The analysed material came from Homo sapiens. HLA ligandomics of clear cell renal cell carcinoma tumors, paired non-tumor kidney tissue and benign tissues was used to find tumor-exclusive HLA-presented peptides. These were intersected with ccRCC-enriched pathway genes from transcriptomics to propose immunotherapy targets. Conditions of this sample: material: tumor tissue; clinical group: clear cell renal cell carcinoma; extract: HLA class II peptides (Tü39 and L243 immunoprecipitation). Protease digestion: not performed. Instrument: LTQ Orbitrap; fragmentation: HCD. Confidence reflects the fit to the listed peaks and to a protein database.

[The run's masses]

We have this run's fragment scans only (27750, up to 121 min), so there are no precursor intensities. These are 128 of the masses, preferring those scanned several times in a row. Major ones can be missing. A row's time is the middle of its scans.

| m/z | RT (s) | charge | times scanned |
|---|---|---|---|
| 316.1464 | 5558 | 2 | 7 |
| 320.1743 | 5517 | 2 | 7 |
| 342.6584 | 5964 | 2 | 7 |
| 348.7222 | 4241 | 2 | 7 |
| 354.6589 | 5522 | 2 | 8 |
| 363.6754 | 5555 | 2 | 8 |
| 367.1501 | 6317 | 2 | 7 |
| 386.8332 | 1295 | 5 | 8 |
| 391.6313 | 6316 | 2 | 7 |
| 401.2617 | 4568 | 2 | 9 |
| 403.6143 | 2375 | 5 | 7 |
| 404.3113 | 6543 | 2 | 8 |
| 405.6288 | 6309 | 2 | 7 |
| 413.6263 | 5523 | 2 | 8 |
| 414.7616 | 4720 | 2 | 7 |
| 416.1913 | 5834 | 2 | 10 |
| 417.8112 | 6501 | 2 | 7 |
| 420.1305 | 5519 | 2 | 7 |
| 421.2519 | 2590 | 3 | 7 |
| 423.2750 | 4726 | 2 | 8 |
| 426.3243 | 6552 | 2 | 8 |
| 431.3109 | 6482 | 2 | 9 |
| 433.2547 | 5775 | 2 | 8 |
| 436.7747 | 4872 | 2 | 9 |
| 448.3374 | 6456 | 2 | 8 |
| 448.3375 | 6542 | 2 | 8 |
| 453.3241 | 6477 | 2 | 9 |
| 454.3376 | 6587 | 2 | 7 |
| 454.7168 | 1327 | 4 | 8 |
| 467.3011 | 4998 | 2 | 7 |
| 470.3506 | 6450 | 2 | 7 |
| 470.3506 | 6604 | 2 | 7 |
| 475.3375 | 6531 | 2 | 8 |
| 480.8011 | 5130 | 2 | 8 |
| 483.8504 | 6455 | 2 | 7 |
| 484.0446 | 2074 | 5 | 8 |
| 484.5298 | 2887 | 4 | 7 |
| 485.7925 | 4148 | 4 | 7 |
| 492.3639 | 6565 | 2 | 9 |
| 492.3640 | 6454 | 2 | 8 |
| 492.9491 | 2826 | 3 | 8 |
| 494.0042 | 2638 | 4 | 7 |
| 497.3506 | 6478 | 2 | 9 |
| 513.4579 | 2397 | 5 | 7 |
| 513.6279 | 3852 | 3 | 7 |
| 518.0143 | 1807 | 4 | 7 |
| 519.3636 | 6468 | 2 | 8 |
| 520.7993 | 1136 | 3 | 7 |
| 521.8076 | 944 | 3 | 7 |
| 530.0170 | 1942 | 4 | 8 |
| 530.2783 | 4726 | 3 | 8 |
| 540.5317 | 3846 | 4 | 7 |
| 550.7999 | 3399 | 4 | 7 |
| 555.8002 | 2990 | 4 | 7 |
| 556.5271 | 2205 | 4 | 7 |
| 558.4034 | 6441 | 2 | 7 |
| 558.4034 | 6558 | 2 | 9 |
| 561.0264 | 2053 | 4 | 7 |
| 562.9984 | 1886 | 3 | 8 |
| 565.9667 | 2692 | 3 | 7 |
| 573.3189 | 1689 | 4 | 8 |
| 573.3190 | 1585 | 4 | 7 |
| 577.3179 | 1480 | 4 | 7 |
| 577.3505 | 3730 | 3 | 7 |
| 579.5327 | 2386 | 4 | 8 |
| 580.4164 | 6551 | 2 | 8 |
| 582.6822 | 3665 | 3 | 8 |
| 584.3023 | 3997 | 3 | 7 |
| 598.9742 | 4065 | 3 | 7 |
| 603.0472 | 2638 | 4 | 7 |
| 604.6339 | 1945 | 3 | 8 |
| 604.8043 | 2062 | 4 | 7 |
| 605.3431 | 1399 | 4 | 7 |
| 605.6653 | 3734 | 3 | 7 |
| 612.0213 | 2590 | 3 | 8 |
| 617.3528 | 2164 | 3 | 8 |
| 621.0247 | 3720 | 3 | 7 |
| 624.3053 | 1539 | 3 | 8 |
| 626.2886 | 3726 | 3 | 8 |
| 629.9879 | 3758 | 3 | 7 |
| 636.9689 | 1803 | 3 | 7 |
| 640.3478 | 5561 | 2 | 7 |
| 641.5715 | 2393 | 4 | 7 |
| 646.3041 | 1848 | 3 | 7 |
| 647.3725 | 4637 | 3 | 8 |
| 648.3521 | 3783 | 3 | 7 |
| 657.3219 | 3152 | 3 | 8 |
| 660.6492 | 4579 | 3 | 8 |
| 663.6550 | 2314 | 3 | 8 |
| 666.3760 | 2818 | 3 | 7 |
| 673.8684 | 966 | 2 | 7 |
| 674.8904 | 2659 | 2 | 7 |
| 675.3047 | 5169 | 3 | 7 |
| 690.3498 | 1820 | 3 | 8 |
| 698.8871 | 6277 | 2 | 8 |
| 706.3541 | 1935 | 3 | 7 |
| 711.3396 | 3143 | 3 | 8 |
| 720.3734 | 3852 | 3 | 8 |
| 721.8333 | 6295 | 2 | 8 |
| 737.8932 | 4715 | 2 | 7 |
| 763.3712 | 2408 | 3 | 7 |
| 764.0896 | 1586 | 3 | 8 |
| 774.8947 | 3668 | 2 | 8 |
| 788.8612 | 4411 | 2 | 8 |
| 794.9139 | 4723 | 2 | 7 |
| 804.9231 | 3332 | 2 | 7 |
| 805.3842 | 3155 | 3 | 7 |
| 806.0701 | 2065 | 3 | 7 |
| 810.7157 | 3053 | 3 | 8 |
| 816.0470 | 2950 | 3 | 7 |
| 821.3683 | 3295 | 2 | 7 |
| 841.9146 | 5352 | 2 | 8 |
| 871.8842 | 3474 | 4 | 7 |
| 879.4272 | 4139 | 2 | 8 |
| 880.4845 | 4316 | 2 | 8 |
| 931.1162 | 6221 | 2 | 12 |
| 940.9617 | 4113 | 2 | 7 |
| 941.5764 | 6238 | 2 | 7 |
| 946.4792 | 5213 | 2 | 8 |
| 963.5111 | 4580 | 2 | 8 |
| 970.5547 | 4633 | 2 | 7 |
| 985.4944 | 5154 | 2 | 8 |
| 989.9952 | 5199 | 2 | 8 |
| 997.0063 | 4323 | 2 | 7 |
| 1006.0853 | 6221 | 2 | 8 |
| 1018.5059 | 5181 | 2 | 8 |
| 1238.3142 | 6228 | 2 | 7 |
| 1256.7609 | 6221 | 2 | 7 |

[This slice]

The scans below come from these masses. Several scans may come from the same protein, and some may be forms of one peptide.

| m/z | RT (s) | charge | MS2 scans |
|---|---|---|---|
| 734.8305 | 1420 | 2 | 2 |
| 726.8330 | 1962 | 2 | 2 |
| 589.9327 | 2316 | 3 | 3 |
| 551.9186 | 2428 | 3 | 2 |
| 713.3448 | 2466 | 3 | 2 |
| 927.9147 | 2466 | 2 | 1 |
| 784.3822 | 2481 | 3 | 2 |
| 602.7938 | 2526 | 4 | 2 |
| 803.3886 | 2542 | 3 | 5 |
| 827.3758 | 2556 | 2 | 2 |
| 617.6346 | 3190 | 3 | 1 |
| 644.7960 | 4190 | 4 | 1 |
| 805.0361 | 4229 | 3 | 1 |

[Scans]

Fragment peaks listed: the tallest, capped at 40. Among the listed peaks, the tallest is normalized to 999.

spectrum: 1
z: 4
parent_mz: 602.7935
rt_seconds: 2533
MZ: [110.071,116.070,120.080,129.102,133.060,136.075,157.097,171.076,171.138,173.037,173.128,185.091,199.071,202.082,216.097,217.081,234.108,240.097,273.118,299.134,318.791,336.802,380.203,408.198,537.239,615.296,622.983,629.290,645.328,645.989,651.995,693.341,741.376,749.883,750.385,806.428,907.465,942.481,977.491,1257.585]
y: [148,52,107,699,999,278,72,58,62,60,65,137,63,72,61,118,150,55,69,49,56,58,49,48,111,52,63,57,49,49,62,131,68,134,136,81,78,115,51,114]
Leading candidate: GVNHEKYDNSLKIISNASCTTN 90%
Protein: Glyceraldehyde-3-phosphate dehydrogenase (GAPDH, P04406)
Fragment assignments: 110.071 (immonium H) | 129.102 (a2+) | 133.060 (y1+) | 136.075 (immonium Y) | 157.097 (b2+) | 202.082 (internal NS) | 216.097 (y2-H2O+) | 217.081 (y2-NH3+) | 234.108 (y2+) | 273.118 (internal SNA) | 380.203 (a4+) | 408.198 (b4+) | 537.239 (b5+) | 629.290 (b11++) | 693.341 (b12++) | 741.376 (b13-NH3++) | 749.883 (b13++) | 750.385 (b13++ M+1) | 806.428 (b14++) | 942.481 (b17++) | 977.491 (b18-NH3++) | 1257.585 (b11+)

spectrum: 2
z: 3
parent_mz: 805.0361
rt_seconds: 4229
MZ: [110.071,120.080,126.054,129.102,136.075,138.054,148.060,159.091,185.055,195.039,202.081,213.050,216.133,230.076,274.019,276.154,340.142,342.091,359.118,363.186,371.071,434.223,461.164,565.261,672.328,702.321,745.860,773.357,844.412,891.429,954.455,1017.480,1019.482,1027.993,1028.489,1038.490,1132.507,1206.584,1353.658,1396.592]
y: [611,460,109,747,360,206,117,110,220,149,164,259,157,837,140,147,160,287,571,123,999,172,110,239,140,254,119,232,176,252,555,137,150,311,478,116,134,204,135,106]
Leading candidate: DNEFGYSNRVVDLMAHMASKE 99%
Protein: Glyceraldehyde-3-phosphate dehydrogenase (GAPDH, P04406)
Fragment assignments: 110.071 (immonium H) | 120.080 (immonium F) | 136.075 (immonium Y) | 148.060 (y1+) | 202.081 (a2+) | 213.050 (b2-NH3+) | 216.133 (internal SK) | 230.076 (b2+) | 276.154 (y2+) | 340.142 (internal MAH) | 342.091 (b3-NH3+) | 359.118 (b3+) | 363.186 (y3+) | 434.223 (y4+) | 565.261 (y5+) | 702.321 (y6+) | 773.357 (y7+) | 844.412 (y15++) | 954.455 (y17++) | 1017.480 (y9+) | 1019.482 (y18-NH3++) | 1027.993 (y18++) | 1028.489 (y18++ M+1) | 1132.507 (y10+)

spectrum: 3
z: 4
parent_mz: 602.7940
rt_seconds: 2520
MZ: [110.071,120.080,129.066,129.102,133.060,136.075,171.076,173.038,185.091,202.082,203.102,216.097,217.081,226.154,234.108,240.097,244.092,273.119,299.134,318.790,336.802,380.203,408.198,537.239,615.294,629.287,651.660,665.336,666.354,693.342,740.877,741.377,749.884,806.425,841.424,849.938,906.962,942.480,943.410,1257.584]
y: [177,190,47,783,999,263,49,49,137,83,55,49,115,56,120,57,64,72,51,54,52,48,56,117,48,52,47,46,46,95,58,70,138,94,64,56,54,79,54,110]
Same precursor as scan 1 and at about the same time. Shared peaks include that scan's b5+, b11+, b12++, b13++, b14++, b17++, y1+ and y2+.
Leading candidate: GVNHEKYDNSLKIISNASCTTN 99%
Protein: Glyceraldehyde-3-phosphate dehydrogenase (GAPDH, P04406)
Fragment assignments: 110.071 (immonium H) | 129.102 (a2+) | 133.060 (y1+) | 136.075 (immonium Y) | 185.091 (internal TT-H2O) | 202.082 (internal NS) | 203.102 (internal TT) | 216.097 (y2-H2O+) | 217.081 (y2-NH3+) | 234.108 (y2+) | 273.119 (internal SNA) | 380.203 (a4+) | 408.198 (b4+) | 537.239 (b5+) | 665.336 (b6+) | 693.342 (b12++) | 740.877 (b13-H2O++) | 741.377 (b13-NH3++) | 749.884 (b13++) | 806.425 (b14++) | 841.424 (b15-NH3++) | 849.938 (b15++) | 906.962 (b16++) | 942.480 (b17++) | 1257.584 (b11+)

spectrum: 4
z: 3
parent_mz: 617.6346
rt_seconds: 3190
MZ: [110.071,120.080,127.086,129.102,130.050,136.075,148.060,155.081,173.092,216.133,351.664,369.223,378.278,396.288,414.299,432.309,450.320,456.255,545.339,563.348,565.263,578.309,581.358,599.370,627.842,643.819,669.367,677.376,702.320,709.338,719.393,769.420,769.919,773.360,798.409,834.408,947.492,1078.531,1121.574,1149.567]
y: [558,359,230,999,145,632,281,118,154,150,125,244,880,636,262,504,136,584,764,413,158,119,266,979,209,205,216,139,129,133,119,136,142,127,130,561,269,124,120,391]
Relative to scan 2, the neutral mass is about 562.20 Da lighter. Recurring here: that scan's y1+, y5+, y6+ and y7+.
Leading candidate: YSNRVVDLMAHMASKE 99%
Protein: Glyceraldehyde-3-phosphate dehydrogenase (GAPDH, P04406)
Fragment assignments: 110.071 (immonium H) | 130.050 (y1-H2O+) | 136.075 (immonium Y) | 148.060 (y1+) | 173.092 (y3-H2O++) | 351.664 (y6++) | 565.263 (y5+) | 643.819 (b11++) | 702.320 (y6+) | 709.338 (b12++) | 773.360 (y7+) | 834.408 (b7+) | 947.492 (b8+) | 1078.531 (b9+) | 1121.574 (a10+) | 1149.567 (b10+)
Apparently also in the isolation window: KDTLTSRPAQGVVTTLENVSPPR/4 at m/z 617.34, with 369.223 (y3+) | 456.255 (y4+) | 669.367 (y6+) | 798.409 (y7+)

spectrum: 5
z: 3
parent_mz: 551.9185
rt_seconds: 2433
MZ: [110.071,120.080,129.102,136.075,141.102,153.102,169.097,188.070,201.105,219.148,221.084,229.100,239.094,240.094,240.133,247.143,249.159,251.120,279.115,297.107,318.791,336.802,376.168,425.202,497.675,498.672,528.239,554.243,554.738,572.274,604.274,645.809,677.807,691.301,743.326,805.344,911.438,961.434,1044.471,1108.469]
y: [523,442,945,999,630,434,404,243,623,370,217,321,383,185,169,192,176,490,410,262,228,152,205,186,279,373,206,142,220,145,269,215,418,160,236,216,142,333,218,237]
Leading candidate: APMFVM[Oxidation]GVNHEKYD 99%
Protein: Glyceraldehyde-3-phosphate dehydrogenase (GAPDH, P04406)
Fragment assignments: 110.071 (immonium H) | 120.080 (immonium F) | 136.075 (immonium Y) | 141.102 (a2+) | 169.097 (b2+) | 201.105 (internal PM-CO) | 219.148 (internal FV-CO) | 229.100 (internal PM) | 247.143 (internal FV) | 251.120 (internal MF-CO) | 279.115 (internal MF) | 297.107 (y2+) | 376.168 (internal PMF) | 425.202 (y3+) | 528.239 (y13+++) | 554.243 (y4+) | 554.738 (y9++) | 572.274 (y10-CH4SO++) | 604.274 (y10++) | 645.809 (y11-CH4SO++) | 677.807 (y11++) | 691.301 (y5+) | 743.326 (y12++) | 805.344 (y6+) | 961.434 (y8+) | 1044.471 (y9-CH4SO+) | 1108.469 (y9+)

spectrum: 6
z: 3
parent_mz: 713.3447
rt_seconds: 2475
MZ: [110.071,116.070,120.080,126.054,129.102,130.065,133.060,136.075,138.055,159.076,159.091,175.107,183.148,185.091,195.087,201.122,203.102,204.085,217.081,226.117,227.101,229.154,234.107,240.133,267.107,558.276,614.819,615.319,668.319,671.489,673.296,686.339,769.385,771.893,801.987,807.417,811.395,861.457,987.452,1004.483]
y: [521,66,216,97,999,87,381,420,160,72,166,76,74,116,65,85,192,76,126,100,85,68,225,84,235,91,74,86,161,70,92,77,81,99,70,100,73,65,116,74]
Compared with scan 1, the neutral mass is about 270.13 Da lighter. Recurring here: scan 1's y1+ and y2+. Moved by the same mass, divided by the ion's charge: scan 1's b5+ to 267.107 (b2+ here), b11+ to 987.452 (b8+ here), b13++ to 614.819 (b10++ here), b17++ to 807.417 (b14++ here).
Leading candidate: HEKYDNSLKIISNASCTTN 99%
Protein: Glyceraldehyde-3-phosphate dehydrogenase (GAPDH, P04406)
Fragment assignments: 110.071 (immonium H) | 133.060 (y1+) | 136.075 (immonium Y) | 159.076 (internal AS) | 175.107 (internal TT-CO) | 185.091 (internal TT-H2O) | 201.122 (internal SL) | 203.102 (internal TT) | 217.081 (y2-NH3+) | 234.107 (y2+) | 267.107 (b2+) | 558.276 (b4+) | 614.819 (b10++) | 615.319 (b10++ M+1) | 673.296 (b5+) | 771.893 (b13++) | 807.417 (b14++) | 987.452 (b8+)

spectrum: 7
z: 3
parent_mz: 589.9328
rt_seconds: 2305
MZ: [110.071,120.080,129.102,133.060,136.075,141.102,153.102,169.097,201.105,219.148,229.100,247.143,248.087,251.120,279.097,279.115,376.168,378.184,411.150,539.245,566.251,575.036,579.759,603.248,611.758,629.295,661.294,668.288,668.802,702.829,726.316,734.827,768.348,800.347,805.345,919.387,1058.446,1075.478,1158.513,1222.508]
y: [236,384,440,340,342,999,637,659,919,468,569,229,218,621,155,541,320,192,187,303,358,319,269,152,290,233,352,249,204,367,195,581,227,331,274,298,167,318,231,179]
Relative to scan 5, this peptide measures about 114.04 Da heavier. Shared peaks include that scan's b2+. Shifted by that mass: scan 5's y2+ to 411.150 (y3+ here), y3+ to 539.245 (y4+ here), y4+ to 668.288 (y5+ here), y5+ to 805.345 (y6+ here), y6+ to 919.387 (y7+ here).
Leading candidate: APMFVM[Oxidation]GVNHEKYDN 99%
Protein: Glyceraldehyde-3-phosphate dehydrogenase (GAPDH, P04406)
Fragment assignments: 110.071 (immonium H) | 120.080 (immonium F) | 133.060 (y1+) | 136.075 (immonium Y) | 141.102 (a2+) | 169.097 (b2+) | 201.105 (internal PM-CO) | 219.148 (internal FV-CO) | 229.100 (internal PM) | 247.143 (internal FV) | 248.087 (y2+) | 251.120 (internal MF-CO) | 279.097 (internal YD) | 279.115 (internal MF) | 376.168 (internal PMF) | 378.184 (internal MFV) | 411.150 (y3+) | 539.245 (y4+) | 566.251 (y14+++) | 579.759 (y10-CH4SO++) | 603.248 (y10-NH3++) | 611.758 (y10++) | 629.295 (y11-CH4SO++) | 661.294 (y11++) | 668.288 (y5+) | 702.829 (y12-CH4SO++) | 726.316 (y12-NH3++) | 734.827 (y12++) | 768.348 (y13-CH4SO++) | 800.347 (y13++) | 805.345 (y6+) | 919.387 (y7+) | 1058.446 (y9-NH3+) | 1075.478 (y9+) | 1158.513 (y10-CH4SO+) | 1222.508 (y10+)

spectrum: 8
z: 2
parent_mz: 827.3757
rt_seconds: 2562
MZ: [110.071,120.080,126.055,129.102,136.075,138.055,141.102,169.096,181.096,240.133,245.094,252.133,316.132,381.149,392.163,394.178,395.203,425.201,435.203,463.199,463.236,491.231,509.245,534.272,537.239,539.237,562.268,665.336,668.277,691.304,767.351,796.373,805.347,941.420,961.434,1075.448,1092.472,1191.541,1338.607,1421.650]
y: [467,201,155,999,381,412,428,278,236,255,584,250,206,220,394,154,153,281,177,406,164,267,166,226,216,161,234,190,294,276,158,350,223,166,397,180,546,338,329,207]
Same neutral mass as scan 5, in a different charge state, but 2 min later. A modification may sit on another residue here, which would move the fragments between the two sites. Shared peaks include scan 5's b2+, y3+, y5+, y6+ and y8+.
Leading candidate: APM[Oxidation]FVMGVNHEKYD 99%
Protein: Glyceraldehyde-3-phosphate dehydrogenase (GAPDH, P04406)
Fragment assignments: 110.071 (immonium H) | 120.080 (immonium F) | 136.075 (immonium Y) | 141.102 (a2+) | 169.096 (b2+) | 245.094 (internal PM[Oxidation]) | 252.133 (b3-CH4SO+) | 316.132 (b3+) | 381.149 (internal NHE) | 392.163 (internal PM[Oxidation]F) | 394.178 (internal M[Oxidation]FV) | 395.203 (internal HEK) | 425.201 (y3+) | 435.203 (a4+) | 463.199 (b4+) | 491.231 (internal PM[Oxidation]FV) | 509.245 (internal NHEK) | 534.272 (a5+) | 562.268 (b5+) | 691.304 (y5+) | 805.347 (y6+) | 961.434 (y8+) | 1075.448 (y9-NH3+) | 1092.472 (y9+) | 1191.541 (y10+) | 1338.607 (y11+) | 1421.650 (y12-CH4SO+)

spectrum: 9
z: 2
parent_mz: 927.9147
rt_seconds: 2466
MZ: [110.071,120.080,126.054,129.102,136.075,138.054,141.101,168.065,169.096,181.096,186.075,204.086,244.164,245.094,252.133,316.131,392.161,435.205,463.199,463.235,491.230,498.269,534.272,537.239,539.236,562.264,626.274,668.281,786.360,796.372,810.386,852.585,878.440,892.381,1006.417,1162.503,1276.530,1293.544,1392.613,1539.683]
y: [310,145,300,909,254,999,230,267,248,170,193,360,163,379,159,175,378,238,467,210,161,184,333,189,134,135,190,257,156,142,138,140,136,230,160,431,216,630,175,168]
Against scan 7, this peptide measures about 87.04 Da heavier. Shared peaks include scan 7's b2+. Shifted by that mass: that scan's y4+ to 626.274 (y5+ here), y6+ to 892.381 (y7+ here), y7+ to 1006.417 (y8+ here), y9+ to 1162.503 (y10+ here).
Leading candidate: APM[Oxidation]FVMGVNHEKYDNS 99%
Protein: Glyceraldehyde-3-phosphate dehydrogenase (GAPDH, P04406)
Fragment assignments: 110.071 (immonium H) | 120.080 (immonium F) | 136.075 (immonium Y) | 141.101 (a2+) | 169.096 (b2+) | 252.133 (b3-CH4SO+) | 316.131 (b3+) | 392.161 (internal PM[Oxidation]F) | 435.205 (a4+) | 463.199 (b4+) | 491.230 (internal PM[Oxidation]FV) | 498.269 (b5-CH4SO+) | 534.272 (a5+) | 562.264 (b5+) | 626.274 (y5+) | 892.381 (y7+) | 1006.417 (y8+) | 1162.503 (y10+) | 1276.530 (y11-NH3+) | 1293.544 (y11+) | 1392.613 (y12+) | 1539.683 (y13+)

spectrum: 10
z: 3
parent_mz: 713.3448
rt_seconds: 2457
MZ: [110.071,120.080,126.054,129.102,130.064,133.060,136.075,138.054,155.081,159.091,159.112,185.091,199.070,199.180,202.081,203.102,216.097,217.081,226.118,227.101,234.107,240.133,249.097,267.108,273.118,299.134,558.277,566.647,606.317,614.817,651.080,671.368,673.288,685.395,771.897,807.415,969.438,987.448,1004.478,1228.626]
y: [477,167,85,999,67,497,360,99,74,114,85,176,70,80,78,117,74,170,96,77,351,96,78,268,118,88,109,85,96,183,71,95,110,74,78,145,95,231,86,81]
Same precursor as scan 6 and at about the same time. Shared peaks include scan 6's b2+, b5+, b8+, b10++, b13++, b14++, y1+ and y2+.
Leading candidate: HEKYDNSLKIISNASCTTN 99%
Protein: Glyceraldehyde-3-phosphate dehydrogenase (GAPDH, P04406)
Fragment assignments: 110.071 (immonium H) | 133.060 (y1+) | 136.075 (immonium Y) | 185.091 (internal TT-H2O) | 202.081 (internal NS) | 203.102 (internal TT) | 216.097 (y2-H2O+) | 217.081 (y2-NH3+) | 234.107 (y2+) | 249.097 (b2-H2O+) | 267.108 (b2+) | 273.118 (internal SNA) | 614.817 (b10++) | 673.288 (b5+) | 771.897 (b13++) | 807.415 (b14++) | 969.438 (b8-H2O+) | 987.448 (b8+) | 1228.626 (b10+)

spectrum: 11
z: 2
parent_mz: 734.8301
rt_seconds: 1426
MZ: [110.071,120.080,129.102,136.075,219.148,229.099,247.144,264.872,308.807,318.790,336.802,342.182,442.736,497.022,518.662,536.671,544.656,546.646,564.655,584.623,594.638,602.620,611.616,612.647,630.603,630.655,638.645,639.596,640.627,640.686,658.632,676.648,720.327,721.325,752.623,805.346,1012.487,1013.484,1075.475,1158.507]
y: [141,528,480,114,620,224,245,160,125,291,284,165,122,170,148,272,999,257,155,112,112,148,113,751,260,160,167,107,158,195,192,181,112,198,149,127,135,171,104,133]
Leading candidate: FVM[Oxidation]GVNHEKYDN 90%
Protein: Glyceraldehyde-3-phosphate dehydrogenase (GAPDH, P04406)
Fragment assignments: 110.071 (immonium H) | 120.080 (immonium F) | 136.075 (immonium Y) | 219.148 (a2+) | 247.144 (b2+) | 805.346 (y6+) | 1075.475 (y9+)

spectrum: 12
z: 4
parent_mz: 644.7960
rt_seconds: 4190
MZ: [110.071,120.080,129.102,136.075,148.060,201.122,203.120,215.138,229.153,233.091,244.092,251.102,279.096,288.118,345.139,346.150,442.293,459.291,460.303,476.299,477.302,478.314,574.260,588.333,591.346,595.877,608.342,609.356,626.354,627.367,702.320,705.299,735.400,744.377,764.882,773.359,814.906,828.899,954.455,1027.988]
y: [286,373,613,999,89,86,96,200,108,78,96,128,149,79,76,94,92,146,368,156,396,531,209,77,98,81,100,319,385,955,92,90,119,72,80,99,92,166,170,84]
Compared with scan 2, the neutral mass is about 163.07 Da heavier. Recurring here: scan 2's y1+, y6+, y7+, y17++ and y18++.
Leading candidate: YDNEFGYSNRVVDLMAHMASKE 90%
Protein: Glyceraldehyde-3-phosphate dehydrogenase (GAPDH, P04406)
Fragment assignments: 110.071 (immonium H) | 120.080 (immonium F) | 136.075 (immonium Y) | 148.060 (y1+) | 251.102 (a2+) | 279.096 (b2+) | 702.320 (y6+) | 773.359 (y7+) | 954.455 (y17++) | 1027.988 (y18++)

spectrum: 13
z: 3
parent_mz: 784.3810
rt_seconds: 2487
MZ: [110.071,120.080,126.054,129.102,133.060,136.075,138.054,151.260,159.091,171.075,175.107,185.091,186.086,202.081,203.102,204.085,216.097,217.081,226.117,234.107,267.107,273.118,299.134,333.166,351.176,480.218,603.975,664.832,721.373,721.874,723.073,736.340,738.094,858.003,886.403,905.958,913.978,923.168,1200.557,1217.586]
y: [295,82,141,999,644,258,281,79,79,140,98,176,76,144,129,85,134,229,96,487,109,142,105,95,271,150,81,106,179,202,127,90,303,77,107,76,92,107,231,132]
Compared with scan 1, this peptide measures about 57.02 Da lighter. Recurring here: scan 1's y1+ and y2+. Moved by the same mass, divided by the ion's charge: that scan's b4+ to 351.176 (b3+ here), b5+ to 480.218 (b4+ here), b11+ to 1200.557 (b10+ here), b12++ to 664.832 (b11++ here), b13++ to 721.373 (b12++ here).
Leading candidate: VNHEKYDNSLKIISNASCTTN 90%
Protein: Glyceraldehyde-3-phosphate dehydrogenase (GAPDH, P04406)
Fragment assignments: 110.071 (immonium H) | 133.060 (y1+) | 136.075 (immonium Y) | 175.107 (internal TT-CO) | 185.091 (internal TT-H2O) | 186.086 (internal NA) | 202.081 (internal NS) | 203.102 (internal TT) | 216.097 (y2-H2O+) | 217.081 (y2-NH3+) | 234.107 (y2+) | 267.107 (internal HE) | 273.118 (internal SNA) | 333.166 (b3-H2O+) | 351.176 (b3+) | 480.218 (b4+) | 664.832 (b11++) | 721.373 (b12++) | 721.874 (b12++ M+1) | 886.403 (b7+) | 913.978 (b16++) | 1200.557 (b10+)

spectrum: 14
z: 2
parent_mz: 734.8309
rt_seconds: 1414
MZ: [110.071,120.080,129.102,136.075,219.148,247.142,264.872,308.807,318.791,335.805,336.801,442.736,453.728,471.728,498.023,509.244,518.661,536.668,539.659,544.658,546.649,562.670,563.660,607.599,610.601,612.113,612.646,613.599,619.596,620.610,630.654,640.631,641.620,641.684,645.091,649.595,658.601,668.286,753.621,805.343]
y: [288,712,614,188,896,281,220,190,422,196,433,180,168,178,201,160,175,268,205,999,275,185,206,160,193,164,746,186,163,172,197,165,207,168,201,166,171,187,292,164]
Leading candidate: FVM[Oxidation]GVNHEKYDN 90%
Protein: Glyceraldehyde-3-phosphate dehydrogenase (GAPDH, P04406)
Fragment assignments: 110.071 (immonium H) | 120.080 (immonium F) | 136.075 (immonium Y) | 219.148 (a2+) | 247.142 (b2+) | 509.244 (internal NHEK) | 668.286 (y5+) | 805.343 (y6+)

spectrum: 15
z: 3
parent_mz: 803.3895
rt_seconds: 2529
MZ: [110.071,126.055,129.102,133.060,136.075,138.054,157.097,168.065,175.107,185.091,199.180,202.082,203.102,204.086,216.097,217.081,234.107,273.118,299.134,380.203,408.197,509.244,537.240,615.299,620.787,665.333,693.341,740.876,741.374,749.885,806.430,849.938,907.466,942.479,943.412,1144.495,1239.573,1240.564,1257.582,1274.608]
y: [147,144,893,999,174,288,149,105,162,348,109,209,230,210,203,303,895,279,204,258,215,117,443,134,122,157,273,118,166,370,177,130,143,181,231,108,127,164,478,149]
The same neutral mass as scan 3, in a different charge state and at about the same time. The peaks in common include scan 3's b11+, b12++, b13++, b14++, b15++, b17++, y1+ and y2+.
Leading candidate: GVNHEKYDNSLKIISNASCTTN 99%
Protein: Glyceraldehyde-3-phosphate dehydrogenase (GAPDH, P04406)
Fragment assignments: 110.071 (immonium H) | 129.102 (a2+) | 133.060 (y1+) | 136.075 (immonium Y) | 157.097 (b2+) | 175.107 (internal TT-CO) | 185.091 (internal TT-H2O) | 202.082 (internal NS) | 203.102 (internal TT) | 216.097 (y2-H2O+) | 217.081 (y2-NH3+) | 234.107 (y2+) | 273.118 (internal SNA) | 380.203 (a4+) | 408.197 (b4+) | 509.244 (a5+) | 537.240 (b5+) | 620.787 (b11-NH3++) | 665.333 (b6+) | 693.341 (b12++) | 740.876 (b13-H2O++) | 741.374 (b13-NH3++) | 749.885 (b13++) | 806.430 (b14++) | 849.938 (b15++) | 942.479 (b17++) | 1144.495 (b10+) | 1239.573 (b11-H2O+) | 1240.564 (b11-NH3+) | 1257.582 (b11+)

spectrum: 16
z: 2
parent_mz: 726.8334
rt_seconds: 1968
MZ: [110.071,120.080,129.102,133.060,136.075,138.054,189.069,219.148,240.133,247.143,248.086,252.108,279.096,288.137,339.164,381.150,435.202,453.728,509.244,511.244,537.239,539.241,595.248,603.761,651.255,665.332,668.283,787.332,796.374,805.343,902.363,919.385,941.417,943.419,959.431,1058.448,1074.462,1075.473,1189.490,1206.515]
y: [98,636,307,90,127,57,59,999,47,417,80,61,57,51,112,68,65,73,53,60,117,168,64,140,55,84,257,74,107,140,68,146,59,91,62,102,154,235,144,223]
Relative to scan 11, this peptide measures about 15.99 Da lighter. Shared peaks include that scan's b2+, y6+ and y9+.
Leading candidate: FVMGVNHEKYDN 99%
Protein: Glyceraldehyde-3-phosphate dehydrogenase (GAPDH, P04406)
Fragment assignments: 110.071 (immonium H) | 120.080 (immonium F) | 133.060 (y1+) | 136.075 (immonium Y) | 189.069 (internal MG) | 219.148 (a2+) | 247.143 (b2+) | 248.086 (y2+) | 252.108 (internal NH) | 279.096 (internal YD) | 288.137 (internal VMG) | 381.150 (internal NHE) | 435.202 (b4+) | 509.244 (internal NHEK) | 539.241 (y4+) | 595.248 (y10-NH3++) | 603.761 (y10++) | 651.255 (y5-NH3+) | 668.283 (y5+) | 787.332 (y6-H2O+) | 805.343 (y6+) | 902.363 (y7-NH3+) | 919.385 (y7+) | 1058.448 (y9-NH3+) | 1075.473 (y9+) | 1189.490 (y10-NH3+) | 1206.515 (y10+)

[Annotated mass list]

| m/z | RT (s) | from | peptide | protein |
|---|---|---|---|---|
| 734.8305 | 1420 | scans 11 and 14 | FVM[Oxidation]GVNHEKYDN | GAPDH |
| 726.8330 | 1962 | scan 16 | FVMGVNHEKYDN | GAPDH |
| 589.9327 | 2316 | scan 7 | APMFVM[Oxidation]GVNHEKYDN | GAPDH |
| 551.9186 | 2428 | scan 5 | APMFVM[Oxidation]GVNHEKYD | GAPDH |
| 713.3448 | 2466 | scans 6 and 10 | HEKYDNSLKIISNASCTTN | GAPDH |
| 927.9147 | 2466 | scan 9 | APM[Oxidation]FVMGVNHEKYDNS | GAPDH |
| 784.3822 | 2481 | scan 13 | VNHEKYDNSLKIISNASCTTN | GAPDH |
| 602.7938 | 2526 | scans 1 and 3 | GVNHEKYDNSLKIISNASCTTN | GAPDH |
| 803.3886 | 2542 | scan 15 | GVNHEKYDNSLKIISNASCTTN | GAPDH |
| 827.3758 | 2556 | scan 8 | APM[Oxidation]FVMGVNHEKYD | GAPDH |
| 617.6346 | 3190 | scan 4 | YSNRVVDLMAHMASKE | GAPDH |
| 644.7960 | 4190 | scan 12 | YDNEFGYSNRVVDLMAHMASKE | GAPDH |
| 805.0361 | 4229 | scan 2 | DNEFGYSNRVVDLMAHMASKE | GAPDH |

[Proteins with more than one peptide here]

- Scans 1, 2, 3, 4, 5, 6, 7, 8, 9, 10, 11, 12, 13, 14, 15 and 16: 10 peptides of Glyceraldehyde-3-phosphate dehydrogenase (GAPDH, P04406). These scans cover residues 128-155 and 314-335 of its 335 residues.